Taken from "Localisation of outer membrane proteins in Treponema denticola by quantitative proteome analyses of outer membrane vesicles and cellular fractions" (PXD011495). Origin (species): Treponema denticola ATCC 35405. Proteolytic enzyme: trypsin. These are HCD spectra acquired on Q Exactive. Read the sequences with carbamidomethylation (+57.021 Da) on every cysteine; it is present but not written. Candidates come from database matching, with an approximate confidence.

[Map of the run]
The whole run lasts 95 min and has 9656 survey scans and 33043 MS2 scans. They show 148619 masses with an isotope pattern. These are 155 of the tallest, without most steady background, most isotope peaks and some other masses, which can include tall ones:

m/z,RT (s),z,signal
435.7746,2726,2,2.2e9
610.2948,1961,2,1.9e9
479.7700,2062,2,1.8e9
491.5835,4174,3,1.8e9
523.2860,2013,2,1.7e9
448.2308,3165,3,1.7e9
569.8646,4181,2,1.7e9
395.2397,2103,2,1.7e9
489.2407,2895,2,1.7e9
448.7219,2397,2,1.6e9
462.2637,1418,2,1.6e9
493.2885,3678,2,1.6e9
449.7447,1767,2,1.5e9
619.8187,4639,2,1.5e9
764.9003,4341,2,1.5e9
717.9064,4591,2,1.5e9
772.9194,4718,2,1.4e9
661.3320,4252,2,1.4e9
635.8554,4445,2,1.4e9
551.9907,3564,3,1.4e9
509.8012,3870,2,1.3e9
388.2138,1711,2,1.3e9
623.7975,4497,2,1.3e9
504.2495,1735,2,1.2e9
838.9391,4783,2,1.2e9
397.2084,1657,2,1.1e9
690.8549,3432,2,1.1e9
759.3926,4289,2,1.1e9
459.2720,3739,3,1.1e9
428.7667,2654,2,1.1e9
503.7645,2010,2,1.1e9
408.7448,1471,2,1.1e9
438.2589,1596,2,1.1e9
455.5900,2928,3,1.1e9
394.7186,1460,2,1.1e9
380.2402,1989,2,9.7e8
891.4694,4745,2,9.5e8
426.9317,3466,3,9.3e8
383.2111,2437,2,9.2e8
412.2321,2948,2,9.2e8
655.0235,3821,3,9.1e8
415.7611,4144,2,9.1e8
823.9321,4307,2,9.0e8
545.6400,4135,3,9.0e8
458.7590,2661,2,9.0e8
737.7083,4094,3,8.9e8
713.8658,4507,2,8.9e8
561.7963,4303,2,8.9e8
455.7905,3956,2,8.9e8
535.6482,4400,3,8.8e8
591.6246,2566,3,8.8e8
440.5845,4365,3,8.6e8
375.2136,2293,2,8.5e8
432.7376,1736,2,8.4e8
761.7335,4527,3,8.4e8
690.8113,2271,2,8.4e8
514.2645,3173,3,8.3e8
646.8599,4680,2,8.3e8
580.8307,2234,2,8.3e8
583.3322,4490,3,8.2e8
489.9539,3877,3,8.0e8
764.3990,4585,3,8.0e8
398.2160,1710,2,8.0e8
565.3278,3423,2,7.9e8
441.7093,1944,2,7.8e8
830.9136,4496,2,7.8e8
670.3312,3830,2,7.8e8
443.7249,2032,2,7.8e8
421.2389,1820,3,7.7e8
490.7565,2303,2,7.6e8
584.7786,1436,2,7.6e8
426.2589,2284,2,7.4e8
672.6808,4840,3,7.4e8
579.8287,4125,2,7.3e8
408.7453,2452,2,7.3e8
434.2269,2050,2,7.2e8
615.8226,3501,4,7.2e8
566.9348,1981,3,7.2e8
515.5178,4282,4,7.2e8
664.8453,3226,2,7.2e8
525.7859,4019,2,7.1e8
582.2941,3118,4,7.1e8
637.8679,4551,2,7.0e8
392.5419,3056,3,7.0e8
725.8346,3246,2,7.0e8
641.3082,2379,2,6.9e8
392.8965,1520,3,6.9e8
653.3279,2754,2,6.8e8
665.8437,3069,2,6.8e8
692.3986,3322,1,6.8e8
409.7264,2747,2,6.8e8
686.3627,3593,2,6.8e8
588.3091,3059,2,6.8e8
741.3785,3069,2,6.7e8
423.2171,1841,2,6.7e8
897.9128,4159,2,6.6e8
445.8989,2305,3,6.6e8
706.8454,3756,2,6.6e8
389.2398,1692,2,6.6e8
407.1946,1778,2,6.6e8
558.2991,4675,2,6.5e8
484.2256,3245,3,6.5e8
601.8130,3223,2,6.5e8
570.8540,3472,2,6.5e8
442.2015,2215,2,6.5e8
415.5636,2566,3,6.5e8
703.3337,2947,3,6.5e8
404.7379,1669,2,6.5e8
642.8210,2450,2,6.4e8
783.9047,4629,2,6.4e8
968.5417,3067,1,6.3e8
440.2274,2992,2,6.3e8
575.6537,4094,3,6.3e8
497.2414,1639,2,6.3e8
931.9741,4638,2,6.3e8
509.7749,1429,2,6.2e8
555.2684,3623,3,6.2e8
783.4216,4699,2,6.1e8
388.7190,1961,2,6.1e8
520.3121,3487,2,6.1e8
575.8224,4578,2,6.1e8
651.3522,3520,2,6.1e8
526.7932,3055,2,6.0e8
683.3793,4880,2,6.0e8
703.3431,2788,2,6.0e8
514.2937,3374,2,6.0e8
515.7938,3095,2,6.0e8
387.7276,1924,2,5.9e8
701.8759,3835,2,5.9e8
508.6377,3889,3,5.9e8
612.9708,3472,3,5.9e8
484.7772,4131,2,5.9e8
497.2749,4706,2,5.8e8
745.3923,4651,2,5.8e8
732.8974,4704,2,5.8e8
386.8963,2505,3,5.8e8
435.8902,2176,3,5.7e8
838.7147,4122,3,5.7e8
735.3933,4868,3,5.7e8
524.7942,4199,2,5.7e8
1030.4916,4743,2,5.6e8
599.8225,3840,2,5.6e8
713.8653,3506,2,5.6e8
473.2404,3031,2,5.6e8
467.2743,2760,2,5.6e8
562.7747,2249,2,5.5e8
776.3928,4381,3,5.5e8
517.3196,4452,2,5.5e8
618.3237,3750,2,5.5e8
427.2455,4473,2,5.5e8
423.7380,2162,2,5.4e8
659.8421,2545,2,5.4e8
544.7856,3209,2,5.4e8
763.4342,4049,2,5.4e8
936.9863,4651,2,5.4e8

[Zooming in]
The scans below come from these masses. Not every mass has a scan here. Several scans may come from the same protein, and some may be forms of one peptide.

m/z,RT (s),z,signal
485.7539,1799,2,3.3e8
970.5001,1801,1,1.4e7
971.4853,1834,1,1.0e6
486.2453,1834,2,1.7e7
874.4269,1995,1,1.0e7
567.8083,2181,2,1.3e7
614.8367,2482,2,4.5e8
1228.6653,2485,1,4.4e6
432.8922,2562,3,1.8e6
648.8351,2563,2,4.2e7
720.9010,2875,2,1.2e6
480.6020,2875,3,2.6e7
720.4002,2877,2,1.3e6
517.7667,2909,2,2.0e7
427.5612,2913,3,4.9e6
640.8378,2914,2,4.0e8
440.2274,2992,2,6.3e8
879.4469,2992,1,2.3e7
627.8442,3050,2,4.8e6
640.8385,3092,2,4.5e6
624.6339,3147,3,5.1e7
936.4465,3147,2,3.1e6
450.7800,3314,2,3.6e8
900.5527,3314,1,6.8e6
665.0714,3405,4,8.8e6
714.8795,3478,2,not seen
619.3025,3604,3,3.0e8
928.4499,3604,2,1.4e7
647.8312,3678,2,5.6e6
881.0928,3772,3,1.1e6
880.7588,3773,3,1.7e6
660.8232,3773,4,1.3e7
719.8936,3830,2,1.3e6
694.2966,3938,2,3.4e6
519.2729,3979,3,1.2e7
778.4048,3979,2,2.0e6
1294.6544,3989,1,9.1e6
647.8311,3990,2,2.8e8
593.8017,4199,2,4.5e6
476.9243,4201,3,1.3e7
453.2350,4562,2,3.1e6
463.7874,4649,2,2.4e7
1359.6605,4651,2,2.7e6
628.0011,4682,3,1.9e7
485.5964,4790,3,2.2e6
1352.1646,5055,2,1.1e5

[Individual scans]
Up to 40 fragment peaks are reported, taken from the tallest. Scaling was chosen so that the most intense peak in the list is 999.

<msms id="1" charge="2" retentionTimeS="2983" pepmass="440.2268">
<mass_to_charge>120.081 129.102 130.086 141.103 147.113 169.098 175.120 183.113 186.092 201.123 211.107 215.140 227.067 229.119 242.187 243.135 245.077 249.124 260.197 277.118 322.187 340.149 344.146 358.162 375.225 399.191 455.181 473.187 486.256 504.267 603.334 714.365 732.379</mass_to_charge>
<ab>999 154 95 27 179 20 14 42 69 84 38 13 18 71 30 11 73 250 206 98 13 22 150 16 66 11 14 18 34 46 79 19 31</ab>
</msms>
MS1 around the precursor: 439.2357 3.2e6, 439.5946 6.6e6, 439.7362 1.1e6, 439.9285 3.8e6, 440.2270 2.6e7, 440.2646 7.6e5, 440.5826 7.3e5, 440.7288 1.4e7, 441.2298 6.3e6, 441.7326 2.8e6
Possible peptides: {"FEVEDLK": 0.99}
Protein: Uncharacterized protein (TDE_1237, Q73NB8)
Identified fragments:
147.113  y(1)
260.197  y(2)
375.225  y(3)
504.267  y(4)
603.334  y(5)
732.379  y(6)
277.118  b(2)
129.102  y(1)-H2O
130.086  y(1)-NH3
242.187  y(2)-H2O
486.256  y(4)-H2O
714.365  y(6)-H2O
249.124  a(2)
201.123  int(EV-CO)
211.107  int(EV-H2O)
227.067  int(ED-H2O)
229.119  int(EV)
245.077  int(ED)
340.149  int(EVE-H2O)
344.146  int(VED)
358.162  int(EVE)
473.187  int(EVED)
120.081  Imm-F

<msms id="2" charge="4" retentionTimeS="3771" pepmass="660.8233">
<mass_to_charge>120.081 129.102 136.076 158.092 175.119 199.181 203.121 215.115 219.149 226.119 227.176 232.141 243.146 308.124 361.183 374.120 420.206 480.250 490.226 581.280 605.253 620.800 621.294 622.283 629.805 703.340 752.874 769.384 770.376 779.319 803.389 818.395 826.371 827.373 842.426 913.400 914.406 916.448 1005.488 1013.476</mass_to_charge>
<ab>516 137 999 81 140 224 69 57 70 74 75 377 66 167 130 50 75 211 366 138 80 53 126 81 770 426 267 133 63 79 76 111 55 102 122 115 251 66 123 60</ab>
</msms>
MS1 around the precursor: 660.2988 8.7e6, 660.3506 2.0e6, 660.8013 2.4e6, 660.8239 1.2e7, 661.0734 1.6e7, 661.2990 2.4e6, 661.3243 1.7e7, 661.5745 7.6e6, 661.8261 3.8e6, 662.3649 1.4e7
Possible peptides: {"LINKDEEYMVFPSDRVVDEEGR": 0.99}
Protein: Conserved domain protein (TDE_1664, Q73M46)
Identified fragments:
175.119  y(1)
232.141  y(2)
361.183  y(3)
490.226  y(4)
605.253  y(5)
803.389  y(7)
480.250  y(8)(2+)
581.280  y(10)(2+)
629.805  y(11)(2+)
420.206  y(11)(3+)
703.340  y(12)(2+)
752.874  y(13)(2+)
818.395  y(14)(2+)
227.176  b(2)
842.426  b(7)
1005.488  b(8)
158.092  y(1)-NH3
215.115  y(2)-NH3
620.800  y(11)-H2O(2+)
621.294  y(11)-NH3(2+)
199.181  a(2)
243.146  int(NK)
374.120  int(DEE)
120.081  Imm-F
136.076  Imm-Y

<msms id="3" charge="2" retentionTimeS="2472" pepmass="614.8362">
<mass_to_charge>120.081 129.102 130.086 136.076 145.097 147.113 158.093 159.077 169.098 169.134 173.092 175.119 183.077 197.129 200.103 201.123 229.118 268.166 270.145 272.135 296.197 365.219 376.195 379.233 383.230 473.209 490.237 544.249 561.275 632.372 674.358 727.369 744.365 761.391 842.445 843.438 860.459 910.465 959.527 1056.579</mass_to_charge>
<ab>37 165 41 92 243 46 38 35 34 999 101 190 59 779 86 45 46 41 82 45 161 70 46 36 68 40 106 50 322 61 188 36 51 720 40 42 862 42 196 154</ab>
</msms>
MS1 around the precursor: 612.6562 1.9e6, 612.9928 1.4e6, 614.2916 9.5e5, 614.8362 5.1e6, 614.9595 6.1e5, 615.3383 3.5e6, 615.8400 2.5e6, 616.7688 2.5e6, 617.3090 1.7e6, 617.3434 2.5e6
Possible peptides: {"TAPVVSIANSNR": 0.99}
Protein: Conserved domain protein (TDE_1664, Q73M46)
Identified fragments:
175.119  y(1)
376.195  y(3)
490.237  y(4)
561.275  y(5)
674.358  y(6)
761.391  y(7)
860.459  y(8)
959.527  y(9)
1056.579  y(10)
173.092  b(2)
270.145  b(3)
158.093  y(1)-NH3
272.135  y(2)-NH3
473.209  y(4)-NH3
544.249  y(5)-NH3
744.365  y(7)-NH3
842.445  y(8)-H2O
843.438  y(8)-NH3
145.097  a(2)
169.098  int(AP)
169.134  int(PV-CO)
197.129  int(PV)
201.123  int(SI)
268.166  int(APV)
296.197  int(PVV)
383.230  int(PVVS)

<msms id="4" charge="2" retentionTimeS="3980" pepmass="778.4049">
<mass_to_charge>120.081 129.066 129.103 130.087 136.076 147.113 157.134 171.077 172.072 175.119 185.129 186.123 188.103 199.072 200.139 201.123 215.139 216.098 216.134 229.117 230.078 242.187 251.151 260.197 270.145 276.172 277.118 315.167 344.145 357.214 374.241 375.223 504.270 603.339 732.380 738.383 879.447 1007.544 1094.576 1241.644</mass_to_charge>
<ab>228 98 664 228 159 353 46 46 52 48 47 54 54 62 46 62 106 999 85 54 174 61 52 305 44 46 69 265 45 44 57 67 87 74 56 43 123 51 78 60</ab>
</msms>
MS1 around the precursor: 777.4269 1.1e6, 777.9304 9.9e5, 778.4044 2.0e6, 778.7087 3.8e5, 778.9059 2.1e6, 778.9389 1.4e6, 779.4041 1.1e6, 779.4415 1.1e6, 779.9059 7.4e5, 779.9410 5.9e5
Against scan 1, the neutral mass is about 676.36 Da heavier. The peaks in common include that scan's y(1), y(2), y(3), y(4), y(5) and y(6).
Possible peptides: {"TNVFSKFEVEDLK": 0.99}
Protein: Uncharacterized protein (TDE_1237, Q73NB8)
Identified fragments:
147.113  y(1)
260.197  y(2)
375.223  y(3)
504.270  y(4)
603.339  y(5)
732.380  y(6)
879.447  y(7)
1007.544  y(8)
1094.576  y(9)
1241.644  y(10)
216.098  b(2)
315.167  b(3)
129.103  y(1)-H2O
130.087  y(1)-NH3
242.187  y(2)-H2O
357.214  y(3)-H2O
199.072  b(2)-NH3
188.103  a(2)
201.123  int(EV-CO)
216.134  int(SK)
229.117  int(EV)
276.172  int(KF)
277.118  int(FE)
344.145  int(VED)
120.081  Imm-F

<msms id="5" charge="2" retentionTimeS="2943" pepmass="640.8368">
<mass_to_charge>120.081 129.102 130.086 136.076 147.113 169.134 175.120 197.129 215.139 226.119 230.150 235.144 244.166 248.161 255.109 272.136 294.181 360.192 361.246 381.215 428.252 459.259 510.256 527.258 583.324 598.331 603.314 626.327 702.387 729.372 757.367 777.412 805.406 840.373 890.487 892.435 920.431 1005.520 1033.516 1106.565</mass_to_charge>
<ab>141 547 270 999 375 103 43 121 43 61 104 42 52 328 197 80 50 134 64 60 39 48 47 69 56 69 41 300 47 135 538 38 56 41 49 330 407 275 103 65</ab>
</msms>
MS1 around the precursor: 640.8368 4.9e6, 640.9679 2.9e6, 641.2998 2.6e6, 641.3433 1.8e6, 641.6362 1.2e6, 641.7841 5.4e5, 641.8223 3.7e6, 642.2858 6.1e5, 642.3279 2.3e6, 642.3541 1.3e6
Possible peptides: {"DRPSAVMYLTK": 0.99}
Protein: Uncharacterized protein (TDE_1237, Q73NB8)
Identified fragments:
147.113  y(1)
248.161  y(2)
361.246  y(3)
583.324  y(10)(2+)
272.136  b(2)
527.258  b(5)
626.327  b(6)
757.367  b(7)
920.431  b(8)
1033.516  b(9)
129.102  y(1)-H2O
130.086  y(1)-NH3
230.150  y(2)-H2O
255.109  b(2)-NH3
598.331  a(6)
729.372  a(7)
892.435  a(8)
1005.520  a(9)
197.129  int(LT-H2O)
215.139  int(LT)
136.076  Imm-Y
Apparently also in the isolation window: DKPVYVYSETNDESFK, charge 3, m/z 640.97; its peaks: y(2) 294.181, y(3) 381.215, y(4) 510.256, b(5) 603.314, b(6) 702.387, y(7) 840.373

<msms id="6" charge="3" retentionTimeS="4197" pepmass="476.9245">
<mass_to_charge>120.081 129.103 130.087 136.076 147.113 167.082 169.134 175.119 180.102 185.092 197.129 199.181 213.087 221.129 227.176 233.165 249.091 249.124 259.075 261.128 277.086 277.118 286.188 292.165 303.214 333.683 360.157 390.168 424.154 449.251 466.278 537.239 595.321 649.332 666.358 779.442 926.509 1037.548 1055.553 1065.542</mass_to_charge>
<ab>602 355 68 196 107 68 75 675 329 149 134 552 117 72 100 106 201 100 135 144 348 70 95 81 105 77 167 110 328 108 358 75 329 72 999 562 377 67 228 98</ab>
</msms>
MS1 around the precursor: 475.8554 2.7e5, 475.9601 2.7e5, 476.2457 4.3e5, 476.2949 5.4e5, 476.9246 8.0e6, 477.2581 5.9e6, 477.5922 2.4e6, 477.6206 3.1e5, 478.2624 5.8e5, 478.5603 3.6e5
Possible peptides: {"IIM[Oxidation]EFIAEYKR": 0.99}
Protein: Uncharacterized protein (TDE_1237, Q73NB8)
Identified fragments:
175.119  y(1)
303.214  y(2)
466.278  y(3)
595.321  y(4)
666.358  y(5)
333.683  y(5)(2+)
779.442  y(6)
926.509  y(7)
1055.553  y(8)
227.176  b(2)
286.188  y(2)-NH3
449.251  y(3)-NH3
649.332  y(5)-NH3
1037.548  y(8)-H2O
199.181  a(2)
249.091  int(M[Oxidation]E-CO)
249.124  int(EF-CO)
259.075  int(M[Oxidation]E-H2O)
261.128  int(IM[Oxidation])
277.086  int(M[Oxidation]E)
277.118  int(EF)
292.165  int(YK)
390.168  int(IM[Oxidation]E)
424.154  int(M[Oxidation]EF)
537.239  int(IM[Oxidation]EF)
120.081  Imm-F
136.076  Imm-Y

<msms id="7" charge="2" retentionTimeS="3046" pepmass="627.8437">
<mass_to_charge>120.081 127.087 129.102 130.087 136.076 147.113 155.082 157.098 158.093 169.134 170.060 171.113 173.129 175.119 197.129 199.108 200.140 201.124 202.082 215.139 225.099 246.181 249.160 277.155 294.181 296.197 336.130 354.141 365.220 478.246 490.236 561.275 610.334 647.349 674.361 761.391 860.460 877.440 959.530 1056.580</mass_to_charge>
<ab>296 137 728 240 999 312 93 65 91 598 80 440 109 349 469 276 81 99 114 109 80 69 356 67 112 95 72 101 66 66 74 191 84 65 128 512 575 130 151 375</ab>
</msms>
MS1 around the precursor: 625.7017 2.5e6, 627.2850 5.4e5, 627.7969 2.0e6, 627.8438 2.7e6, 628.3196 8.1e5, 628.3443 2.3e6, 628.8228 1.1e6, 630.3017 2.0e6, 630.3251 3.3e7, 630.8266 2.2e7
Compared with scan 3, the neutral mass is about 26.02 Da heavier. Recurring here: that scan's y(1), y(4), y(5), y(6), y(7), y(8), y(9) and y(10). Moved by the same mass: that scan's b(2) to 199.108.
Possible peptides: {"[Delta:H(2)C(2)]-TAPVVSIANSNR": 0.80}
Protein: Conserved domain protein (TDE_1664, Q73M46), if the peptide is right
Identified fragments:
175.119  y(1)
490.236  y(4)
561.275  y(5)
674.361  y(6)
761.391  y(7)
860.460  y(8)
959.530  y(9)
1056.580  y(10)
199.108  b(2)
158.093  y(1)-NH3
171.113  a(2)
296.197  int(PVV)

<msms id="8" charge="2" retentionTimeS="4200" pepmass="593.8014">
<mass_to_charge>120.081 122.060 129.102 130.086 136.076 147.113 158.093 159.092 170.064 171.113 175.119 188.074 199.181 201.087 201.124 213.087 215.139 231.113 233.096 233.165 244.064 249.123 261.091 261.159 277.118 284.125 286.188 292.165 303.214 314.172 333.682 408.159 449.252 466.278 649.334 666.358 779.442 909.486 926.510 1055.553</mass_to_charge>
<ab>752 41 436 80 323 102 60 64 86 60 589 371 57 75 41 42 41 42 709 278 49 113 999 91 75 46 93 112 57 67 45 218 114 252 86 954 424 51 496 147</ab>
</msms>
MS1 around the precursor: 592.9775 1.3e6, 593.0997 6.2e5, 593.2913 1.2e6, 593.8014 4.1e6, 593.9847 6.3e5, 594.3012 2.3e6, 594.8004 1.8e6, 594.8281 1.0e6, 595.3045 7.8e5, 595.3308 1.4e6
Compared with scan 6, this peptide measures about 242.16 Da lighter. The two peak together, so the shorter may have broken off the longer in the ion source. The peaks in common include scan 6's y(1), y(2), y(3), y(5), y(5)(2+), y(6), y(7) and y(8).
Possible peptides: {"MEFIAEYKR": 0.99}
Protein: Uncharacterized protein (TDE_1237, Q73NB8)
Identified fragments:
175.119  y(1)
303.214  y(2)
466.278  y(3)
666.358  y(5)
333.682  y(5)(2+)
779.442  y(6)
926.510  y(7)
1055.553  y(8)
261.091  b(2)
408.159  b(3)
158.093  y(1)-NH3
286.188  y(2)-NH3
449.252  y(3)-NH3
649.334  y(5)-NH3
909.486  y(7)-NH3
233.096  a(2)
201.087  int(AE)
233.165  int(FI-CO)
249.123  int(EF-CO)
261.159  int(FI)
277.118  int(EF)
292.165  int(YK)
314.172  int(IAE)
120.081  Imm-F
136.076  Imm-Y

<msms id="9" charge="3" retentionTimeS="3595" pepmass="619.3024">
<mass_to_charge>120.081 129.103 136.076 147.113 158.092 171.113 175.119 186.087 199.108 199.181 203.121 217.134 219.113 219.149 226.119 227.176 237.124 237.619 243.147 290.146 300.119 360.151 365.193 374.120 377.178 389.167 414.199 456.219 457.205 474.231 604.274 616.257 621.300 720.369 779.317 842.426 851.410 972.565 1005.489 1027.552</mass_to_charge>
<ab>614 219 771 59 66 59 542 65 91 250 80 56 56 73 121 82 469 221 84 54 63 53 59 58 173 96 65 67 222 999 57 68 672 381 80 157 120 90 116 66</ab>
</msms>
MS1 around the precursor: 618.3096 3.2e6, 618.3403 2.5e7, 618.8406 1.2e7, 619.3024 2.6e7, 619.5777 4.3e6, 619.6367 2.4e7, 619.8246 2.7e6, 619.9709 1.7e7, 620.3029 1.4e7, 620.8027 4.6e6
Compared with scan 2, this peptide measures about 784.38 Da lighter. Shared peaks include scan 2's b(2), b(7), b(8) and y(1). Shifted by that mass, divided by the ion's charge: scan 2's y(11)(2+) to 237.619 (y(4)(2+) here).
Possible peptides: {"LINKDEEYMVFPSDR": 0.99}
Protein: Conserved domain protein (TDE_1664, Q73M46)
Identified fragments:
175.119  y(1)
290.146  y(2)
377.178  y(3)
474.231  y(4)
237.619  y(4)(2+)
621.300  y(5)
720.369  y(6)
851.410  y(7)
227.176  b(2)
842.426  b(7)
1005.489  b(8)
158.092  y(1)-NH3
360.151  y(3)-NH3
456.219  y(4)-H2O
457.205  y(4)-NH3
604.274  y(5)-NH3
199.181  a(2)
243.147  int(NK)
300.119  int(PSD)
374.120  int(DEE)
120.081  Imm-F
136.076  Imm-Y

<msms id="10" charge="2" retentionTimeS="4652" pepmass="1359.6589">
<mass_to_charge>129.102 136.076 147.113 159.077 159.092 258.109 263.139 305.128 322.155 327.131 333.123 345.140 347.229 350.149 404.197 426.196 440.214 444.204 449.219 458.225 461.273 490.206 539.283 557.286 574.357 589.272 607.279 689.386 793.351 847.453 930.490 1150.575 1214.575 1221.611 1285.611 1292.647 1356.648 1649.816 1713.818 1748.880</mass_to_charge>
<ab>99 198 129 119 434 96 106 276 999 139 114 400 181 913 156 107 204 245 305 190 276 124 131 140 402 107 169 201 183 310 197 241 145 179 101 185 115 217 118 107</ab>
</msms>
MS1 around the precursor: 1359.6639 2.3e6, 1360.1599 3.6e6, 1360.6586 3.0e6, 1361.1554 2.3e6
Possible peptides: {"WYVSAADIVGGSGVAAGYM[Oxidation]GTDLNSLK": 0.99}
Protein: Conserved domain protein (TDE_1664, Q73M46)
Identified fragments:
147.113  y(1)
347.229  y(3)
461.273  y(4)
574.357  y(5)
689.386  y(6)
847.453  y(8)
1214.575  y(11)
1285.611  y(12)
1356.648  y(13)
1713.818  y(18)
350.149  b(2)
449.219  b(3)
793.351  b(7)
129.102  y(1)-H2O
930.490  y(9)-CH4SO
1150.575  y(11)-CH4SO
1221.611  y(12)-CH4SO
1292.647  y(13)-CH4SO
1649.816  y(18)-CH4SO
1748.880  y(19)-CH4SO
589.272  b(5)-H2O
322.155  a(2)
159.077  int(SA)
258.109  int(AAD)
263.139  int(YV)
345.140  int(SAAD)
136.076  Imm-Y
159.092  Imm-W

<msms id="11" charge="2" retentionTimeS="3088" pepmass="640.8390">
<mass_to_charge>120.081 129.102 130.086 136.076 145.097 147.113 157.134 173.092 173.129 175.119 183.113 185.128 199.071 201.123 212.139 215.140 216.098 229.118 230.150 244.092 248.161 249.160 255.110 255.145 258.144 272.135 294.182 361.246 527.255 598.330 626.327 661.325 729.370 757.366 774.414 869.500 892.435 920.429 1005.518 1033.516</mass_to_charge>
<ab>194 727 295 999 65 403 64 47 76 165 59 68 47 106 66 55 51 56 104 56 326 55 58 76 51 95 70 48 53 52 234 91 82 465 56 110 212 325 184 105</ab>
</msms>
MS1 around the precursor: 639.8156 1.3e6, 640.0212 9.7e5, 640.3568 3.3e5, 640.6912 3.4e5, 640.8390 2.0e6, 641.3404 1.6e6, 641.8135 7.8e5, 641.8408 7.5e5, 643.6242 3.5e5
Same precursor as scan 5, but 2 min later. Shared peaks include that scan's b(5), b(6), b(7), b(8), b(9), y(1), y(2) and y(3).
Possible peptides: {"DRPSAVMYLTK": 0.99}
Protein: Uncharacterized protein (TDE_1237, Q73NB8)
Identified fragments:
147.113  y(1)
248.161  y(2)
361.246  y(3)
272.135  b(2)
527.255  b(5)
626.327  b(6)
757.366  b(7)
920.429  b(8)
1033.516  b(9)
129.102  y(1)-H2O
130.086  y(1)-NH3
230.150  y(2)-H2O
255.110  b(2)-NH3
598.330  a(6)
729.370  a(7)
892.435  a(8)
1005.518  a(9)
215.140  int(LT)
258.144  int(SAV)
136.076  Imm-Y

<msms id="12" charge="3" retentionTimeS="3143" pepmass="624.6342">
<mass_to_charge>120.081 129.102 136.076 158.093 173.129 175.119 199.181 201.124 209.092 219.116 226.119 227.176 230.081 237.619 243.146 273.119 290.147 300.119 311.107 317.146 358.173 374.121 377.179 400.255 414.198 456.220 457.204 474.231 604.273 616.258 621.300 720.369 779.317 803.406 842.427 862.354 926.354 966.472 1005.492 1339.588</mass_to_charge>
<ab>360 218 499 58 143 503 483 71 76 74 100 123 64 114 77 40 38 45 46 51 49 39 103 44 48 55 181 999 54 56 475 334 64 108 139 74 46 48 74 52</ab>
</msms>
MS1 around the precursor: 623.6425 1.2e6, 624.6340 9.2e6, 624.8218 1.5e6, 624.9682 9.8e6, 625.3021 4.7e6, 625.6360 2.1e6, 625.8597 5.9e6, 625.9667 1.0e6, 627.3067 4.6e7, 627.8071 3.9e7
Compared with scan 9, this peptide measures about 16.00 Da heavier. The peaks in common include scan 9's b(8), y(1), y(2), y(3), y(4), y(4)(2+), y(5) and y(6).
Possible peptides: {"LINKDEEYM[Oxidation]VFPSDR": 0.99}
Protein: Conserved domain protein (TDE_1664, Q73M46)
Identified fragments:
175.119  y(1)
290.147  y(2)
377.179  y(3)
474.231  y(4)
237.619  y(4)(2+)
621.300  y(5)
720.369  y(6)
227.176  b(2)
842.427  b(7)
1005.492  b(8)
158.093  y(1)-NH3
273.119  y(2)-NH3
456.220  y(4)-H2O
457.204  y(4)-NH3
604.273  y(5)-NH3
803.406  y(7)-CH4SO
966.472  y(8)-CH4SO
1339.588  y(11)-CH4SO
199.181  a(2)
243.146  int(NK)
300.119  int(PSD)
311.107  int(YM[Oxidation])
358.173  int(NKD)
374.121  int(DEE)
120.081  Imm-F
136.076  Imm-Y

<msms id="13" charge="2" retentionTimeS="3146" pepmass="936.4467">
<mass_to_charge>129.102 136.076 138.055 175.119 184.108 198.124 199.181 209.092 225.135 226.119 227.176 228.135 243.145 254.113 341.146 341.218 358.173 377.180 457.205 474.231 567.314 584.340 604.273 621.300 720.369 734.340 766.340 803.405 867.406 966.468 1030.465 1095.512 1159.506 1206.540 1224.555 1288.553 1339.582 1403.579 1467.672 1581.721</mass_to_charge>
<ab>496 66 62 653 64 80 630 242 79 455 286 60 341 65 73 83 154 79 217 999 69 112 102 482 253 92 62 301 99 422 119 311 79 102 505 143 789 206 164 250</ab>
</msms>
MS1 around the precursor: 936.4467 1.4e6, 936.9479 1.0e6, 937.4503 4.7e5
Same neutral mass as scan 12, in a different charge state and at about the same time. The peaks in common include scan 12's b(2), y(1), y(3), y(4), y(5) and y(6).
Possible peptides: {"LINKDEEYM[Oxidation]VFPSDR": 0.99}
Protein: Conserved domain protein (TDE_1664, Q73M46)
Identified fragments:
175.119  y(1)
377.180  y(3)
474.231  y(4)
621.300  y(5)
720.369  y(6)
867.406  y(7)
1030.465  y(8)
1159.506  y(9)
1288.553  y(10)
1403.579  y(11)
766.340  y(12)(2+)
227.176  b(2)
341.218  b(3)
584.340  b(5)
457.205  y(4)-NH3
604.273  y(5)-NH3
803.405  y(7)-CH4SO
966.468  y(8)-CH4SO
1095.512  y(9)-CH4SO
1224.555  y(10)-CH4SO
1339.582  y(11)-CH4SO
1467.672  y(12)-CH4SO
734.340  y(12)-CH4SO(2+)
1581.721  y(13)-CH4SO
567.314  b(5)-NH3
199.181  a(2)
228.135  int(IN)
243.145  int(NK)
358.173  int(NKD)
136.076  Imm-Y

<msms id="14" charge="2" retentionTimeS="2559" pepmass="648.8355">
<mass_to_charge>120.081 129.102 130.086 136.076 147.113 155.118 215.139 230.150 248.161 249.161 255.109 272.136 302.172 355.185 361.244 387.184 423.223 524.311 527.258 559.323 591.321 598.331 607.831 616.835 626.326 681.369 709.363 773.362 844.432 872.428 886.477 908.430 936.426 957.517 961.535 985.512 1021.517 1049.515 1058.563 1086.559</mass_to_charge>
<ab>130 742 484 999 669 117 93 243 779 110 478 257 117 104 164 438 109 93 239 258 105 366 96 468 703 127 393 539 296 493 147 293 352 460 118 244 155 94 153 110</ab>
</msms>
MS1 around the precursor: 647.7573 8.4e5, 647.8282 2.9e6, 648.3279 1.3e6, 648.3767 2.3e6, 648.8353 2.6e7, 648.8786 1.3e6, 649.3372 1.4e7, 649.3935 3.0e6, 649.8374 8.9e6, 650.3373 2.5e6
Against scan 11, this peptide measures about 15.99 Da heavier. Shared peaks include that scan's b(2), b(5), b(6), y(1), y(2) and y(3). Moved by the same mass: scan 11's b(7) to 773.362, b(8) to 936.426, b(9) to 1049.515.
Possible peptides: {"DRPSAVM[Oxidation]YLTK": 0.99}
Protein: Uncharacterized protein (TDE_1237, Q73NB8)
Identified fragments:
147.113  y(1)
248.161  y(2)
361.244  y(3)
524.311  y(4)
591.321  y(10)(2+)
272.136  b(2)
527.258  b(5)
626.326  b(6)
773.362  b(7)
387.184  b(7)(2+)
936.426  b(8)
1049.515  b(9)
129.102  y(1)-H2O
130.086  y(1)-NH3
230.150  y(2)-H2O
961.535  y(9)-CH4SO
559.323  y(10)-CH4SO(2+)
255.109  b(2)-NH3
709.363  b(7)-CH4SO
872.428  b(8)-CH4SO
985.512  b(9)-CH4SO
1086.559  b(10)-CH4SO
598.331  a(6)
908.430  a(8)
1021.517  a(9)
616.835  parent-CH4SO(2+)
215.139  int(LT)
136.076  Imm-Y

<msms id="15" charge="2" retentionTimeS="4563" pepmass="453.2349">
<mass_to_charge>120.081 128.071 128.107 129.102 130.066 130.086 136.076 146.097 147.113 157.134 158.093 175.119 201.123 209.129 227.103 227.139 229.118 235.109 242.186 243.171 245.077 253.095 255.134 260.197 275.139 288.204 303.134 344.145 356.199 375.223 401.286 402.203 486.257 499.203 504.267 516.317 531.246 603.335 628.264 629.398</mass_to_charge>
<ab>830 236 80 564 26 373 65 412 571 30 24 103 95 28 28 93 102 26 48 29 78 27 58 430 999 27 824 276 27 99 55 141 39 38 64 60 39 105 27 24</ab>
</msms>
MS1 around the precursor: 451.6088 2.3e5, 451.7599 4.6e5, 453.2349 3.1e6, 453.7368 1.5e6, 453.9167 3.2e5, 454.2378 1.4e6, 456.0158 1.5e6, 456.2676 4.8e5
Against scan 1, this peptide measures about 26.02 Da heavier. The peaks in common include scan 1's y(1), y(2), y(3), y(4) and y(5). Moved by the same mass: scan 1's b(2) to 303.134.
Possible peptides: {"[Delta:H(2)C(2)]-FEVEDLK": 0.90}
Protein: Uncharacterized protein (TDE_1237, Q73NB8)
Identified fragments:
147.113  y(1)
260.197  y(2)
375.223  y(3)
504.267  y(4)
603.335  y(5)
303.134  b(2)
402.203  b(3)
531.246  b(4)
129.102  y(1)-H2O
130.086  y(1)-NH3
242.186  y(2)-H2O
243.171  y(2)-NH3
486.257  y(4)-H2O
628.264  b(5)-H2O
146.097  a(1)
275.139  a(2)
201.123  int(EV-CO)
229.118  int(EV)
245.077  int(ED)
344.145  int(VED)
120.081  Imm-F

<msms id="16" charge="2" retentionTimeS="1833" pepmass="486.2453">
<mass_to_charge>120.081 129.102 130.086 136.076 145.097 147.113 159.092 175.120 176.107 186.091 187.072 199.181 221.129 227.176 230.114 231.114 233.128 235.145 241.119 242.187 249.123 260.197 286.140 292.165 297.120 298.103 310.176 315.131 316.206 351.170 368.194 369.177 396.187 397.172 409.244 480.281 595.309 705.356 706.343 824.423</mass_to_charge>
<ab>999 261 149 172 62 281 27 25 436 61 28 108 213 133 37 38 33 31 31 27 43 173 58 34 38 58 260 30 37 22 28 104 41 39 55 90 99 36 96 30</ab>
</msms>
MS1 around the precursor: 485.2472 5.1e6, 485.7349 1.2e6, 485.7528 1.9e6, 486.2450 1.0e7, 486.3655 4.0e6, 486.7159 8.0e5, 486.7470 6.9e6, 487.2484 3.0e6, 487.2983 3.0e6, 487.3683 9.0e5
Possible peptides: {"FTQN[Deamidated]AVYK": 0.99}
Protein: Conserved domain protein (TDE_1664, Q73M46)
Identified fragments:
147.113  y(1)
310.176  y(2)
409.244  y(3)
480.281  y(4)
595.309  y(5)
824.423  y(7)
249.123  b(2)
129.102  y(1)-H2O
130.086  y(1)-NH3
292.165  y(2)-H2O
706.343  y(6)-NH3
231.114  b(2)-H2O
221.129  a(2)
187.072  int(N[Deamidated]A)
230.114  int(TQ)
286.140  int(N[Deamidated]AV)
315.131  int(QN[Deamidated]A)
120.081  Imm-F
136.076  Imm-Y

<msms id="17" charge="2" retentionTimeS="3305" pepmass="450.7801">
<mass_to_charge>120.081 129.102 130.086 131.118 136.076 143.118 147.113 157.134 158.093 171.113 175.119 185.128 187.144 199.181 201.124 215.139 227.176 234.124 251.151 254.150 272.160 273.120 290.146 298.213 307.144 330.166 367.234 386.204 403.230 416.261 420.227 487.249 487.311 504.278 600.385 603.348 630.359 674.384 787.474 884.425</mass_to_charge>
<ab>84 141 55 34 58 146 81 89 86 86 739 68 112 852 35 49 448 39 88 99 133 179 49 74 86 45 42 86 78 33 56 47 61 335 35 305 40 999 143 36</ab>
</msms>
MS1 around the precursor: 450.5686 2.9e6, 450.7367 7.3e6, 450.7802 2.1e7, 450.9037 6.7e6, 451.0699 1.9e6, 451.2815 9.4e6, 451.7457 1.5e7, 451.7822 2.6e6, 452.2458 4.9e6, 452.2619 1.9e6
Possible peptides: {"LLAVTIDR": 0.99}
Protein: Conserved domain protein (TDE_1664, Q73M46)
Identified fragments:
175.119  y(1)
290.146  y(2)
403.230  y(3)
504.278  y(4)
603.348  y(5)
674.384  y(6)
787.474  y(7)
227.176  b(2)
298.213  b(3)
158.093  y(1)-NH3
273.120  y(2)-NH3
386.204  y(3)-NH3
487.249  y(4)-NH3
199.181  a(2)
143.118  int(AV-CO)
157.134  int(LA-CO)
171.113  int(AV)
185.128  int(LA)
187.144  int(TI-CO)
201.124  int(VT)
215.139  int(TI)
254.150  int(AVT-H2O)
272.160  int(AVT)
330.166  int(TID)

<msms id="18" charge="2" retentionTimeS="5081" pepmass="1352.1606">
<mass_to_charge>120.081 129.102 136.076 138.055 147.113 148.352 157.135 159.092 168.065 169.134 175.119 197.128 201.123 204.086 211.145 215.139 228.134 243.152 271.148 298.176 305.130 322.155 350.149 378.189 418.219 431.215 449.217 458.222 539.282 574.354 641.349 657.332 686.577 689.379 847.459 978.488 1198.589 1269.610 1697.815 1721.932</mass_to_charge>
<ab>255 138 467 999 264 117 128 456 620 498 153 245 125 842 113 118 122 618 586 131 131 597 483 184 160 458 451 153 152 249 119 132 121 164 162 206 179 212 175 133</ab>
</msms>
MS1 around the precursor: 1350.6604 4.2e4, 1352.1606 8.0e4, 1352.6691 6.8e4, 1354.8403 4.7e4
Possible peptides: {"WYVSAADIVGGSGVAAGYMGTDLNSLK with an M+1 precursor": 0.90}
Protein: Conserved domain protein (TDE_1664, Q73M46)
Identified fragments:
147.113  y(1)
574.354  y(5)
689.379  y(6)
847.459  y(8)
978.488  y(9)
1269.610  y(12)
1697.815  y(18)
350.149  b(2)
449.217  b(3)
129.102  y(1)-H2O
322.155  a(2)
228.134  int(GVA)
136.076  Imm-Y
159.092  Imm-W

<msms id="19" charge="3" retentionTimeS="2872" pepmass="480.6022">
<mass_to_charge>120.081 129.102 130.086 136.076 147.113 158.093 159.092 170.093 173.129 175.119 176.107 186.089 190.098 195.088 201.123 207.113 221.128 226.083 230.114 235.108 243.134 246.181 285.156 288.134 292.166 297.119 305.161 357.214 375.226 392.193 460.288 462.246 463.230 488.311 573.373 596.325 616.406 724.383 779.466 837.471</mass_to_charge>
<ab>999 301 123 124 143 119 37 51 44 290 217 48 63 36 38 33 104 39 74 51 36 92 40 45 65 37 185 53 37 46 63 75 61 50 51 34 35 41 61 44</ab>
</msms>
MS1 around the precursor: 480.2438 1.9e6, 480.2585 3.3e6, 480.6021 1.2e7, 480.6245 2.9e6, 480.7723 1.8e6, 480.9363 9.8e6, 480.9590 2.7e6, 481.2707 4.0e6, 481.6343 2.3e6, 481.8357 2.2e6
Possible peptides: {"FTQNAVYKIEVK": 0.99}
Protein: Conserved domain protein (TDE_1664, Q73M46)
Identified fragments:
147.113  y(1)
246.181  y(2)
375.226  y(3)
488.311  y(4)
616.406  y(5)
779.466  y(6)
129.102  y(1)-H2O
130.086  y(1)-NH3
357.214  y(3)-H2O
221.128  a(2)
158.093  int(NA-CO)
186.089  int(NA)
230.114  int(TQ)
243.134  int(IE)
285.156  int(NAV)
292.166  int(YK)
120.081  Imm-F
136.076  Imm-Y

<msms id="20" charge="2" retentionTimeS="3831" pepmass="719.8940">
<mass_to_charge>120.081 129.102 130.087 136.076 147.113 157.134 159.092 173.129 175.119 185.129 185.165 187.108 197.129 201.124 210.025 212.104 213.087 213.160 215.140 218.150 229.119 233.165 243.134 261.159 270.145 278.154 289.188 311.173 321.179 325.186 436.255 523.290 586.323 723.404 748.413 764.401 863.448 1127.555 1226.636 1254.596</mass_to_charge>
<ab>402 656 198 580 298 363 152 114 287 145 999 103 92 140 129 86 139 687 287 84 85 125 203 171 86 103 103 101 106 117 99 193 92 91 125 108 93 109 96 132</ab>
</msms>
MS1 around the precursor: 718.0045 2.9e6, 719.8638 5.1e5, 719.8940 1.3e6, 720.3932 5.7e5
Possible peptides: {"VIVSTSETVSFAAK": 0.99}
Protein: Conserved domain protein (TDE_1664, Q73M46)
Identified fragments:
147.113  y(1)
218.150  y(2)
289.188  y(3)
436.255  y(4)
523.290  y(5)
723.404  y(7)
1127.555  y(11)
1226.636  y(12)
213.160  b(2)
129.102  y(1)-H2O
130.087  y(1)-NH3
201.124  y(2)-NH3
185.165  a(2)
187.108  int(VS)
120.081  Imm-F

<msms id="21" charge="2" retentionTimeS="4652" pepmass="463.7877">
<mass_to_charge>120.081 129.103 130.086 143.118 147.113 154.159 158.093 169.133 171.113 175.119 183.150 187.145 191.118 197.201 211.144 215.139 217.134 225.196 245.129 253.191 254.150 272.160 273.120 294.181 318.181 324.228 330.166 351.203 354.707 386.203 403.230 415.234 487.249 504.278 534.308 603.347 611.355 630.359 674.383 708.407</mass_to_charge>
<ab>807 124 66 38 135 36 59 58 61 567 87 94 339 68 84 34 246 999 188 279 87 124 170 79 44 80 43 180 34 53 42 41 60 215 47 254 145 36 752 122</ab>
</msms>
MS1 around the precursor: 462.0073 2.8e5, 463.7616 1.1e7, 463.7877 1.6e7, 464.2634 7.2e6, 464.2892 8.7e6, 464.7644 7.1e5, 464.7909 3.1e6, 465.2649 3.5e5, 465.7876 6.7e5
Against scan 17, the neutral mass is about 26.02 Da heavier. Recurring here: scan 17's y(1), y(3), y(4), y(5) and y(6). Shifted by that mass: scan 17's b(2) to 253.191, b(3) to 324.228.
Possible peptides: {"[Delta:H(2)C(2)]-LLAVTIDR": 0.85}
Protein: Conserved domain protein (TDE_1664, Q73M46)
Identified fragments:
175.119  y(1)
403.230  y(3)
504.278  y(4)
603.347  y(5)
674.383  y(6)
253.191  b(2)
324.228  b(3)
158.093  y(1)-NH3
273.120  y(2)-NH3
386.203  y(3)-NH3
487.249  y(4)-NH3
225.196  a(2)
143.118  int(AV-CO)
171.113  int(AV)
187.145  int(TI-CO)
215.139  int(TI)
254.150  int(AVT-H2O)
272.160  int(AVT)
330.166  int(TID)

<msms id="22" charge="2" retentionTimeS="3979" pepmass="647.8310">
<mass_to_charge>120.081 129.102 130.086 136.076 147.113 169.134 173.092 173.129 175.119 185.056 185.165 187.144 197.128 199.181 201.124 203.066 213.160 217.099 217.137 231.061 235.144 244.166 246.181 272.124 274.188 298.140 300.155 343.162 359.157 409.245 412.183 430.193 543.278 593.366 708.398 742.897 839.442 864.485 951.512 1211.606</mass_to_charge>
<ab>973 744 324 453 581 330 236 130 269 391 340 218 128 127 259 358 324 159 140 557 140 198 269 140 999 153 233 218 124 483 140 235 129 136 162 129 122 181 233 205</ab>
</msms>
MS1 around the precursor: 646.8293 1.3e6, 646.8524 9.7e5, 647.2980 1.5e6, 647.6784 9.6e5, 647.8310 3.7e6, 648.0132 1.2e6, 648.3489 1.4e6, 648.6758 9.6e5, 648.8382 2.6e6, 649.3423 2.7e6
Possible peptides: {"DDLSGVDAIYVK": 0.99}
Protein: Conserved domain protein (TDE_1664, Q73M46)
Identified fragments:
147.113  y(1)
246.181  y(2)
409.245  y(3)
593.366  y(5)
708.398  y(6)
864.485  y(8)
951.512  y(9)
231.061  b(2)
129.102  y(1)-H2O
130.086  y(1)-NH3
203.066  a(2)
272.124  int(GVD)
300.155  int(DAI)
343.162  int(GVDA)
359.157  int(SGVD)
136.076  Imm-Y

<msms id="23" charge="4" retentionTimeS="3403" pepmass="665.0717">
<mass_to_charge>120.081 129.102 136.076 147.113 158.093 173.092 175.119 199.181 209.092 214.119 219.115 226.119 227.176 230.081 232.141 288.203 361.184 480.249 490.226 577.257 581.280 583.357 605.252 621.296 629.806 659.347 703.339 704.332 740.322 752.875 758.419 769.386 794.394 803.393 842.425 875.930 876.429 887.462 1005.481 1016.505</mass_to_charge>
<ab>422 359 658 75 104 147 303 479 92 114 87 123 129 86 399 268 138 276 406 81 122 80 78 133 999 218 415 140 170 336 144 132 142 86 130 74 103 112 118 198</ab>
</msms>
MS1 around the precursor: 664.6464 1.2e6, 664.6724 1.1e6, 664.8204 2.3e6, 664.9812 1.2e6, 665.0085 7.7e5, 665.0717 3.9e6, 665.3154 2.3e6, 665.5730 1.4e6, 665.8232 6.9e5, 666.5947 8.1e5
Possible peptides: {"LINKDEEYM[Oxidation]VFPSDRVVDEEGR with an M+1 precursor": 0.99}
Protein: Conserved domain protein (TDE_1664, Q73M46)
Identified fragments:
175.119  y(1)
232.141  y(2)
361.184  y(3)
490.226  y(4)
605.252  y(5)
803.393  y(7)
480.249  y(8)(2+)
581.280  y(10)(2+)
629.806  y(11)(2+)
703.339  y(12)(2+)
752.875  y(13)(2+)
227.176  b(2)
842.425  b(7)
158.093  y(1)-NH3
621.296  y(11)-NH3(2+)
199.181  a(2)
120.081  Imm-F
136.076  Imm-Y

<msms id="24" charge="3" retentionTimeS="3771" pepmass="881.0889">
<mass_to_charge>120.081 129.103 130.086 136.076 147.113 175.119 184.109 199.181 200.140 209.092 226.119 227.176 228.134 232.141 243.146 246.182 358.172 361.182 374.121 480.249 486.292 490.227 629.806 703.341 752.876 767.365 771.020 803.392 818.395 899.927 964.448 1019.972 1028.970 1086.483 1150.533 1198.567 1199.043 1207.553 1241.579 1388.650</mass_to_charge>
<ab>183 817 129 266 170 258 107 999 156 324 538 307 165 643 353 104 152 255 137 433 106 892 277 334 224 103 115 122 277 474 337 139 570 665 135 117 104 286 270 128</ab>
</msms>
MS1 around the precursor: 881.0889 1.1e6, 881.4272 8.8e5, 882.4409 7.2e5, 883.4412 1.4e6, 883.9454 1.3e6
Possible peptides: {"LINKDEEYMVFPSDRVVDEEGR with an M+1 precursor": 0.60, "LIN[Deamidated]KDEEYMVFPSDRVVDEEGR": 0.30}
A deamidated peptide is hard to tell from a heavier isotope of the unmodified one.
Protein: Conserved domain protein (TDE_1664, Q73M46)
Identified fragments for the first candidate:
175.119  y(1)
232.141  y(2)
361.182  y(3)
490.227  y(4)
803.392  y(7)
480.249  y(8)(2+)
629.806  y(11)(2+)
703.341  y(12)(2+)
752.876  y(13)(2+)
818.395  y(14)(2+)
899.927  y(15)(2+)
964.448  y(16)(2+)
1028.970  y(17)(2+)
1086.483  y(18)(2+)
1150.533  y(19)(2+)
1207.553  y(20)(2+)
227.176  b(2)
1241.579  y(11)-NH3
1388.650  y(12)-NH3
1019.972  y(17)-H2O(2+)
1199.043  y(20)-NH3(2+)
199.181  a(2)
200.140  int(IN-CO)
228.134  int(IN)
243.146  int(NK)
358.172  int(NKD)
374.121  int(DEE)
120.081  Imm-F
136.076  Imm-Y

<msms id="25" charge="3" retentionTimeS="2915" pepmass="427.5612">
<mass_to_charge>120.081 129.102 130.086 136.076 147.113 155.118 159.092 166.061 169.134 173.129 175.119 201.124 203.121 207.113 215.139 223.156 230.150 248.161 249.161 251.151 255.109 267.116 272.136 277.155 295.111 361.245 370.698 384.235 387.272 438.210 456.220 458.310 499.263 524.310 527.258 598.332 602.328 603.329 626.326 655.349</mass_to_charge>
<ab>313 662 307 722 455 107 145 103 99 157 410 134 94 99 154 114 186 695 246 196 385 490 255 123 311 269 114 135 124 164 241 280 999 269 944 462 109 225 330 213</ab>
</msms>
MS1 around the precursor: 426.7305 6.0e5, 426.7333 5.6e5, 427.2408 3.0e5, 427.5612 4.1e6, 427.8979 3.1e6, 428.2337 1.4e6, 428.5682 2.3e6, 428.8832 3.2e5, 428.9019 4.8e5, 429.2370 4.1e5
The same neutral mass as scan 11, at another charge, but 3 min earlier. Shared peaks include scan 11's b(2), b(5), b(6), y(1), y(2) and y(3).
Possible peptides: {"DRPSAVMYLTK": 0.99}
Protein: Uncharacterized protein (TDE_1237, Q73NB8)
Identified fragments:
147.113  y(1)
248.161  y(2)
361.245  y(3)
524.310  y(4)
655.349  y(5)
272.136  b(2)
456.220  b(4)
527.258  b(5)
626.326  b(6)
129.102  y(1)-H2O
130.086  y(1)-NH3
230.150  y(2)-H2O
255.109  b(2)-NH3
438.210  b(4)-H2O
499.263  a(5)
598.332  a(6)
215.139  int(LT)
249.161  int(YL-CO)
267.116  int(MY-CO)
277.155  int(YL)
295.111  int(MY)
136.076  Imm-Y

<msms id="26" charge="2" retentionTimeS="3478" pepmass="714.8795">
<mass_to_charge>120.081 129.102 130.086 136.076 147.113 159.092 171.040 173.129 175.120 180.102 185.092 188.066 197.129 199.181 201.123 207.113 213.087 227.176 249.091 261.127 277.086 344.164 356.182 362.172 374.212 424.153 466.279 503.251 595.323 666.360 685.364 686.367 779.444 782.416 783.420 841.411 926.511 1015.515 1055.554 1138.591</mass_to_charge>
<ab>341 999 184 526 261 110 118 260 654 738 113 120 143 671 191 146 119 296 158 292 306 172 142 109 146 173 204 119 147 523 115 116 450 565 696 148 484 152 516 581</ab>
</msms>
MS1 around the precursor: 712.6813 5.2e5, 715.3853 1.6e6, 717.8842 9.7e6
The same neutral mass as scan 6, in a different charge state, but 12 min earlier. Shared peaks include scan 6's b(2), y(1), y(3), y(4), y(5), y(6), y(7) and y(8).
Possible peptides: {"IIM[Oxidation]EFIAEYKR": 0.99}
Protein: Uncharacterized protein (TDE_1237, Q73NB8)
Identified fragments:
175.120  y(1)
466.279  y(3)
595.323  y(4)
666.360  y(5)
779.444  y(6)
926.511  y(7)
1055.554  y(8)
227.176  b(2)
374.212  b(3)
503.251  b(4)
1138.591  y(9)-CH4SO
199.181  a(2)
249.091  int(M[Oxidation]E-CO)
261.127  int(IM[Oxidation])
277.086  int(M[Oxidation]E)
424.153  int(M[Oxidation]EF)
120.081  Imm-F
136.076  Imm-Y

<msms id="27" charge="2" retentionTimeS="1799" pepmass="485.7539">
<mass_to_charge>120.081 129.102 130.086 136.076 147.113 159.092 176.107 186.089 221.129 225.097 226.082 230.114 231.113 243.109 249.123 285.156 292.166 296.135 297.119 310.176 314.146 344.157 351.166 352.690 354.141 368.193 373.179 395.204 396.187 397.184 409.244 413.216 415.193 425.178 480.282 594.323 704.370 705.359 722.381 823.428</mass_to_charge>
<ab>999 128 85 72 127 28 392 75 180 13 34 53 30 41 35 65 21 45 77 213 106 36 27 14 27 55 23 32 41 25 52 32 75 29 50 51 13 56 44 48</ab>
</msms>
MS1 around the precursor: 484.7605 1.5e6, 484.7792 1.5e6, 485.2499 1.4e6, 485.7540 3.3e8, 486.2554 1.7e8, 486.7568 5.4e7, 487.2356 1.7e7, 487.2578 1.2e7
Compared with scan 16, this peptide measures about 0.98 Da lighter. Shared peaks include scan 16's b(2), y(1), y(2), y(3) and y(4). Shifted by that mass: that scan's y(5) to 594.323, y(7) to 823.428.
Possible peptides: {"FTQNAVYK": 0.99}
Protein: Conserved domain protein (TDE_1664, Q73M46)
Identified fragments:
147.113  y(1)
310.176  y(2)
409.244  y(3)
480.282  y(4)
594.323  y(5)
722.381  y(6)
823.428  y(7)
249.123  b(2)
129.102  y(1)-H2O
130.086  y(1)-NH3
292.166  y(2)-H2O
705.359  y(6)-NH3
231.113  b(2)-H2O
221.129  a(2)
186.089  int(NA)
230.114  int(TQ)
243.109  int(QN)
285.156  int(NAV)
314.146  int(QNA)
344.157  int(TQN)
413.216  int(QNAV)
415.193  int(TQNA)
120.081  Imm-F
136.076  Imm-Y

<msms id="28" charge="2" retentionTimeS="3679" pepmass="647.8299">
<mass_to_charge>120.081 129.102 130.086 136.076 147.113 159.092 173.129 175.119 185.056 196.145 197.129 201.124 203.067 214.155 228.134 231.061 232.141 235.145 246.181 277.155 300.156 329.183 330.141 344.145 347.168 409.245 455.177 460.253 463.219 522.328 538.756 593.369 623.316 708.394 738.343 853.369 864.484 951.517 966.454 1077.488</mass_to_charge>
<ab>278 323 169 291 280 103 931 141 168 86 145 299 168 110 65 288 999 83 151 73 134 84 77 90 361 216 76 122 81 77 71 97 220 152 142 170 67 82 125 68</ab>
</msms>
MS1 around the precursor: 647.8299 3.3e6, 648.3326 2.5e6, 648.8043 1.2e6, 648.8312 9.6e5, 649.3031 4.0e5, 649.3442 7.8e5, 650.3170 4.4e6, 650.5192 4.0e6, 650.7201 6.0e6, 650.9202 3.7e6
The same precursor as scan 22, but 5 min earlier. The peaks in common include that scan's b(2), y(1), y(2), y(3), y(5), y(6), y(8) and y(9).
Possible peptides: {"DDLSGVDAIYVK": 0.99}
Protein: Conserved domain protein (TDE_1664, Q73M46)
Identified fragments:
147.113  y(1)
246.181  y(2)
409.245  y(3)
522.328  y(4)
593.369  y(5)
708.394  y(6)
864.484  y(8)
951.517  y(9)
231.061  b(2)
344.145  b(3)
129.102  y(1)-H2O
130.086  y(1)-NH3
203.067  a(2)
300.156  int(DAI)
463.219  int(DAIY)
136.076  Imm-Y

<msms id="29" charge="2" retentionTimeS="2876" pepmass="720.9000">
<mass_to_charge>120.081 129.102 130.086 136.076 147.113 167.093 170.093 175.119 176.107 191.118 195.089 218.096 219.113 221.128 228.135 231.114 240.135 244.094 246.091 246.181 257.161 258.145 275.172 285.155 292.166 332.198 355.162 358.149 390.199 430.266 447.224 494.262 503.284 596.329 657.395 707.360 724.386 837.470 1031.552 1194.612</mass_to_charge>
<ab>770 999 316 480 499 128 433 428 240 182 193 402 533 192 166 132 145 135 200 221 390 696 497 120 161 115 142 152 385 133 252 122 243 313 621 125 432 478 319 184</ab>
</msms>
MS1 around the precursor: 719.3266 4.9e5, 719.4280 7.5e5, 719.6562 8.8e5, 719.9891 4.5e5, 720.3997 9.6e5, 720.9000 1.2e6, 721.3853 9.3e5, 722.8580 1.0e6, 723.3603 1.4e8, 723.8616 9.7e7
Possible peptides: {"FTQNAVYKIEVK with an M+1 precursor": 0.45}
Protein: Conserved domain protein (TDE_1664, Q73M46), if the peptide is right
Identified fragments:
147.113  y(1)
246.181  y(2)
596.329  y(10)(2+)
1194.612  b(10)
129.102  y(1)-H2O
130.086  y(1)-NH3
231.114  b(2)-H2O
221.128  a(2)
285.155  int(NAV)
120.081  Imm-F
136.076  Imm-Y

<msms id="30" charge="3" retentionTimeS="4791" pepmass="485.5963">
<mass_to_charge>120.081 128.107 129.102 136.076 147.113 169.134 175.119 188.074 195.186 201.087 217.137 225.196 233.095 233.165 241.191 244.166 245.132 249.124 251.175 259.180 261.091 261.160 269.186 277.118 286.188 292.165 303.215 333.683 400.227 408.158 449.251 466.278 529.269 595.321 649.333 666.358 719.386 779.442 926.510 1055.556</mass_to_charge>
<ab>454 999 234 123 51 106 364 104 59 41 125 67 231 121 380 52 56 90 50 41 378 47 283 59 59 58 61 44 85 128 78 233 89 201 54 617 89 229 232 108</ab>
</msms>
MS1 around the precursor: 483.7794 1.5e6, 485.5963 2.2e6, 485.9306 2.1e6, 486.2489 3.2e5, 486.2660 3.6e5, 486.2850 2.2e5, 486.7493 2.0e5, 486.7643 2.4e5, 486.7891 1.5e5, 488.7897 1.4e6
Compared with scan 6, the neutral mass is about 26.02 Da heavier. The peaks in common include that scan's y(2), y(3), y(4), y(5), y(5)(2+), y(6), y(7) and y(8).
Possible peptides: {"[Acetyl]-IIMEFIAEYKR": 0.85}
Protein: Uncharacterized protein (TDE_1237, Q73NB8)
Identified fragments:
175.119  y(1)
303.215  y(2)
466.278  y(3)
595.321  y(4)
666.358  y(5)
333.683  y(5)(2+)
779.442  y(6)
926.510  y(7)
1055.556  y(8)
269.186  b(2)
400.227  b(3)
529.269  b(4)
286.188  y(2)-NH3
449.251  y(3)-NH3
649.333  y(5)-NH3
251.175  b(2)-H2O
128.107  a(1)
241.191  a(2)
201.087  int(AE)
217.137  int(IM-CO)
233.095  int(ME-CO)
233.165  int(FI-CO)
245.132  int(IM)
249.124  int(EF-CO)
261.091  int(ME)
261.160  int(FI)
277.118  int(EF)
292.165  int(YK)
408.158  int(MEF)
120.081  Imm-F
136.076  Imm-Y

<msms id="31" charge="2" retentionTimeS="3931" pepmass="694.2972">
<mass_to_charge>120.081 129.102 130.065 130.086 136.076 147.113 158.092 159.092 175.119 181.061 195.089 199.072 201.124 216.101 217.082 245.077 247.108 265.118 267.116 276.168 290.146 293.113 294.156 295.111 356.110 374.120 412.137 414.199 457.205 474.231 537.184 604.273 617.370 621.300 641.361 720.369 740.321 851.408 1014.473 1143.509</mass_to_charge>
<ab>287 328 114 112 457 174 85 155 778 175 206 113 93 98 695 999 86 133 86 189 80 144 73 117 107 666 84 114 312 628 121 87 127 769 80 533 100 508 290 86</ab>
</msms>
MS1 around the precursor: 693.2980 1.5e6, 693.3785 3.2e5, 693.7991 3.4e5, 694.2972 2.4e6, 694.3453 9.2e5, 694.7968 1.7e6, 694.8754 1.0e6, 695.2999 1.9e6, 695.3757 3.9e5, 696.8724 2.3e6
Against scan 9, this peptide measures about 468.31 Da lighter. Recurring here: scan 9's y(1), y(2), y(4), y(5), y(6) and y(7). Shifted by that mass: that scan's b(7) to 374.120 (b(3) here), b(8) to 537.184 (b(4) here).
Possible peptides: {"DEEYMVFPSDR": 0.99}
Protein: Conserved domain protein (TDE_1664, Q73M46)
Identified fragments:
175.119  y(1)
290.146  y(2)
474.231  y(4)
621.300  y(5)
720.369  y(6)
851.408  y(7)
1014.473  y(8)
1143.509  y(9)
245.077  b(2)
374.120  b(3)
537.184  b(4)
158.092  y(1)-NH3
457.205  y(4)-NH3
604.273  y(5)-NH3
356.110  b(3)-H2O
217.082  a(2)
265.118  int(EY-CO)
267.116  int(YM-CO)
293.113  int(EY)
295.111  int(YM)
120.081  Imm-F
136.076  Imm-Y

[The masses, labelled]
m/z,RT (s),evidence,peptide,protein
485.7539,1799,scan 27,FTQNAVYK,Conserved domain protein (Q73M46)
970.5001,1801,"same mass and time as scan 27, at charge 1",FTQNAVYK,Conserved domain protein (Q73M46)
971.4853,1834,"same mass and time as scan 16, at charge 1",FTQN[Deamidated]AVYK,Conserved domain protein (Q73M46)
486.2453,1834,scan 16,FTQN[Deamidated]AVYK,Conserved domain protein (Q73M46)
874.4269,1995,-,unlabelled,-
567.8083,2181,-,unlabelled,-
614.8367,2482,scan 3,TAPVVSIANSNR,Conserved domain protein (Q73M46)
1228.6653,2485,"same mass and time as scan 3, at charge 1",TAPVVSIANSNR,Conserved domain protein (Q73M46)
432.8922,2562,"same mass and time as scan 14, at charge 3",DRPSAVM[Oxidation]YLTK,Uncharacterized protein (Q73NB8)
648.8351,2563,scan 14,DRPSAVM[Oxidation]YLTK,Uncharacterized protein (Q73NB8)
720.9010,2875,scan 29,FTQNAVYKIEVK with an M+1 precursor (only a guess),"Conserved domain protein (Q73M46), if the peptide is right"
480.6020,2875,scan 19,FTQNAVYKIEVK,Conserved domain protein (Q73M46)
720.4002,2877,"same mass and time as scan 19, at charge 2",FTQNAVYKIEVK,Conserved domain protein (Q73M46)
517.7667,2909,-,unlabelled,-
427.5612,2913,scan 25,DRPSAVMYLTK,Uncharacterized protein (Q73NB8)
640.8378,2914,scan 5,DRPSAVMYLTK,Uncharacterized protein (Q73NB8)
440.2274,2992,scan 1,FEVEDLK,Uncharacterized protein (Q73NB8)
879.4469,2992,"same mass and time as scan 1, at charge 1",FEVEDLK,Uncharacterized protein (Q73NB8)
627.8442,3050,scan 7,[Delta:H(2)C(2)]-TAPVVSIANSNR (uncertain),"Conserved domain protein (Q73M46), if the peptide is right"
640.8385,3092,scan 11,DRPSAVMYLTK,Uncharacterized protein (Q73NB8)
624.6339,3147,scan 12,LINKDEEYM[Oxidation]VFPSDR,Conserved domain protein (Q73M46)
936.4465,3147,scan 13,LINKDEEYM[Oxidation]VFPSDR,Conserved domain protein (Q73M46)
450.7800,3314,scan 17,LLAVTIDR,Conserved domain protein (Q73M46)
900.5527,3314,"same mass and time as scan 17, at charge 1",LLAVTIDR,Conserved domain protein (Q73M46)
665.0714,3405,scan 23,LINKDEEYM[Oxidation]VFPSDRVVDEEGR with an M+1 precursor,Conserved domain protein (Q73M46)
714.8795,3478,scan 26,IIM[Oxidation]EFIAEYKR,Uncharacterized protein (Q73NB8)
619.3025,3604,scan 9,LINKDEEYMVFPSDR,Conserved domain protein (Q73M46)
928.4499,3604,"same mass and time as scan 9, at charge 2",LINKDEEYMVFPSDR,Conserved domain protein (Q73M46)
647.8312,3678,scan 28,DDLSGVDAIYVK,Conserved domain protein (Q73M46)
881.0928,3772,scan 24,LINKDEEYMVFPSDRVVDEEGR with an M+1 precursor (uncertain),Conserved domain protein (Q73M46)
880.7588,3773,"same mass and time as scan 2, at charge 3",LINKDEEYMVFPSDRVVDEEGR,Conserved domain protein (Q73M46)
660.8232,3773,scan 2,LINKDEEYMVFPSDRVVDEEGR,Conserved domain protein (Q73M46)
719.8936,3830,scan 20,VIVSTSETVSFAAK,Conserved domain protein (Q73M46)
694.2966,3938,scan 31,DEEYMVFPSDR,Conserved domain protein (Q73M46)
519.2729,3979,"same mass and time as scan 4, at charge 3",TNVFSKFEVEDLK,Uncharacterized protein (Q73NB8)
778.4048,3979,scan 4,TNVFSKFEVEDLK,Uncharacterized protein (Q73NB8)
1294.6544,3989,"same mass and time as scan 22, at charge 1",DDLSGVDAIYVK,Conserved domain protein (Q73M46)
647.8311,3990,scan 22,DDLSGVDAIYVK,Conserved domain protein (Q73M46)
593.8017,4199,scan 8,MEFIAEYKR,Uncharacterized protein (Q73NB8)
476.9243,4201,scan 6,IIM[Oxidation]EFIAEYKR,Uncharacterized protein (Q73NB8)
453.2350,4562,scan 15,[Delta:H(2)C(2)]-FEVEDLK,Uncharacterized protein (Q73NB8)
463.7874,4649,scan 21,[Delta:H(2)C(2)]-LLAVTIDR,Conserved domain protein (Q73M46)
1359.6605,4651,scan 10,WYVSAADIVGGSGVAAGYM[Oxidation]GTDLNSLK,Conserved domain protein (Q73M46)
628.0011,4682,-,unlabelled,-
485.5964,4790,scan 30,[Acetyl]-IIMEFIAEYKR,Uncharacterized protein (Q73NB8)
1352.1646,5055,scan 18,WYVSAADIVGGSGVAAGYMGTDLNSLK with an M+1 precursor,Conserved domain protein (Q73M46)

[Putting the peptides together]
- Scans 1, 4, 5, 6, 8, 11, 14, 15, 25, 26 and 30: 5 peptides of Uncharacterized protein (TDE_1237, Q73NB8). These scans cover residues 37-47 and 78-101 of its 122 residues.
- Scans 2, 3, 9, 10, 12, 13, 16, 17, 18, 19, 20, 21, 22, 23, 24, 27, 28 and 31: 10 peptides of Conserved domain protein (TDE_1664, Q73M46). These scans cover residues 142-168, 207-274 and 289-300 of its 346 residues. Scans 7 and 29 may belong here too.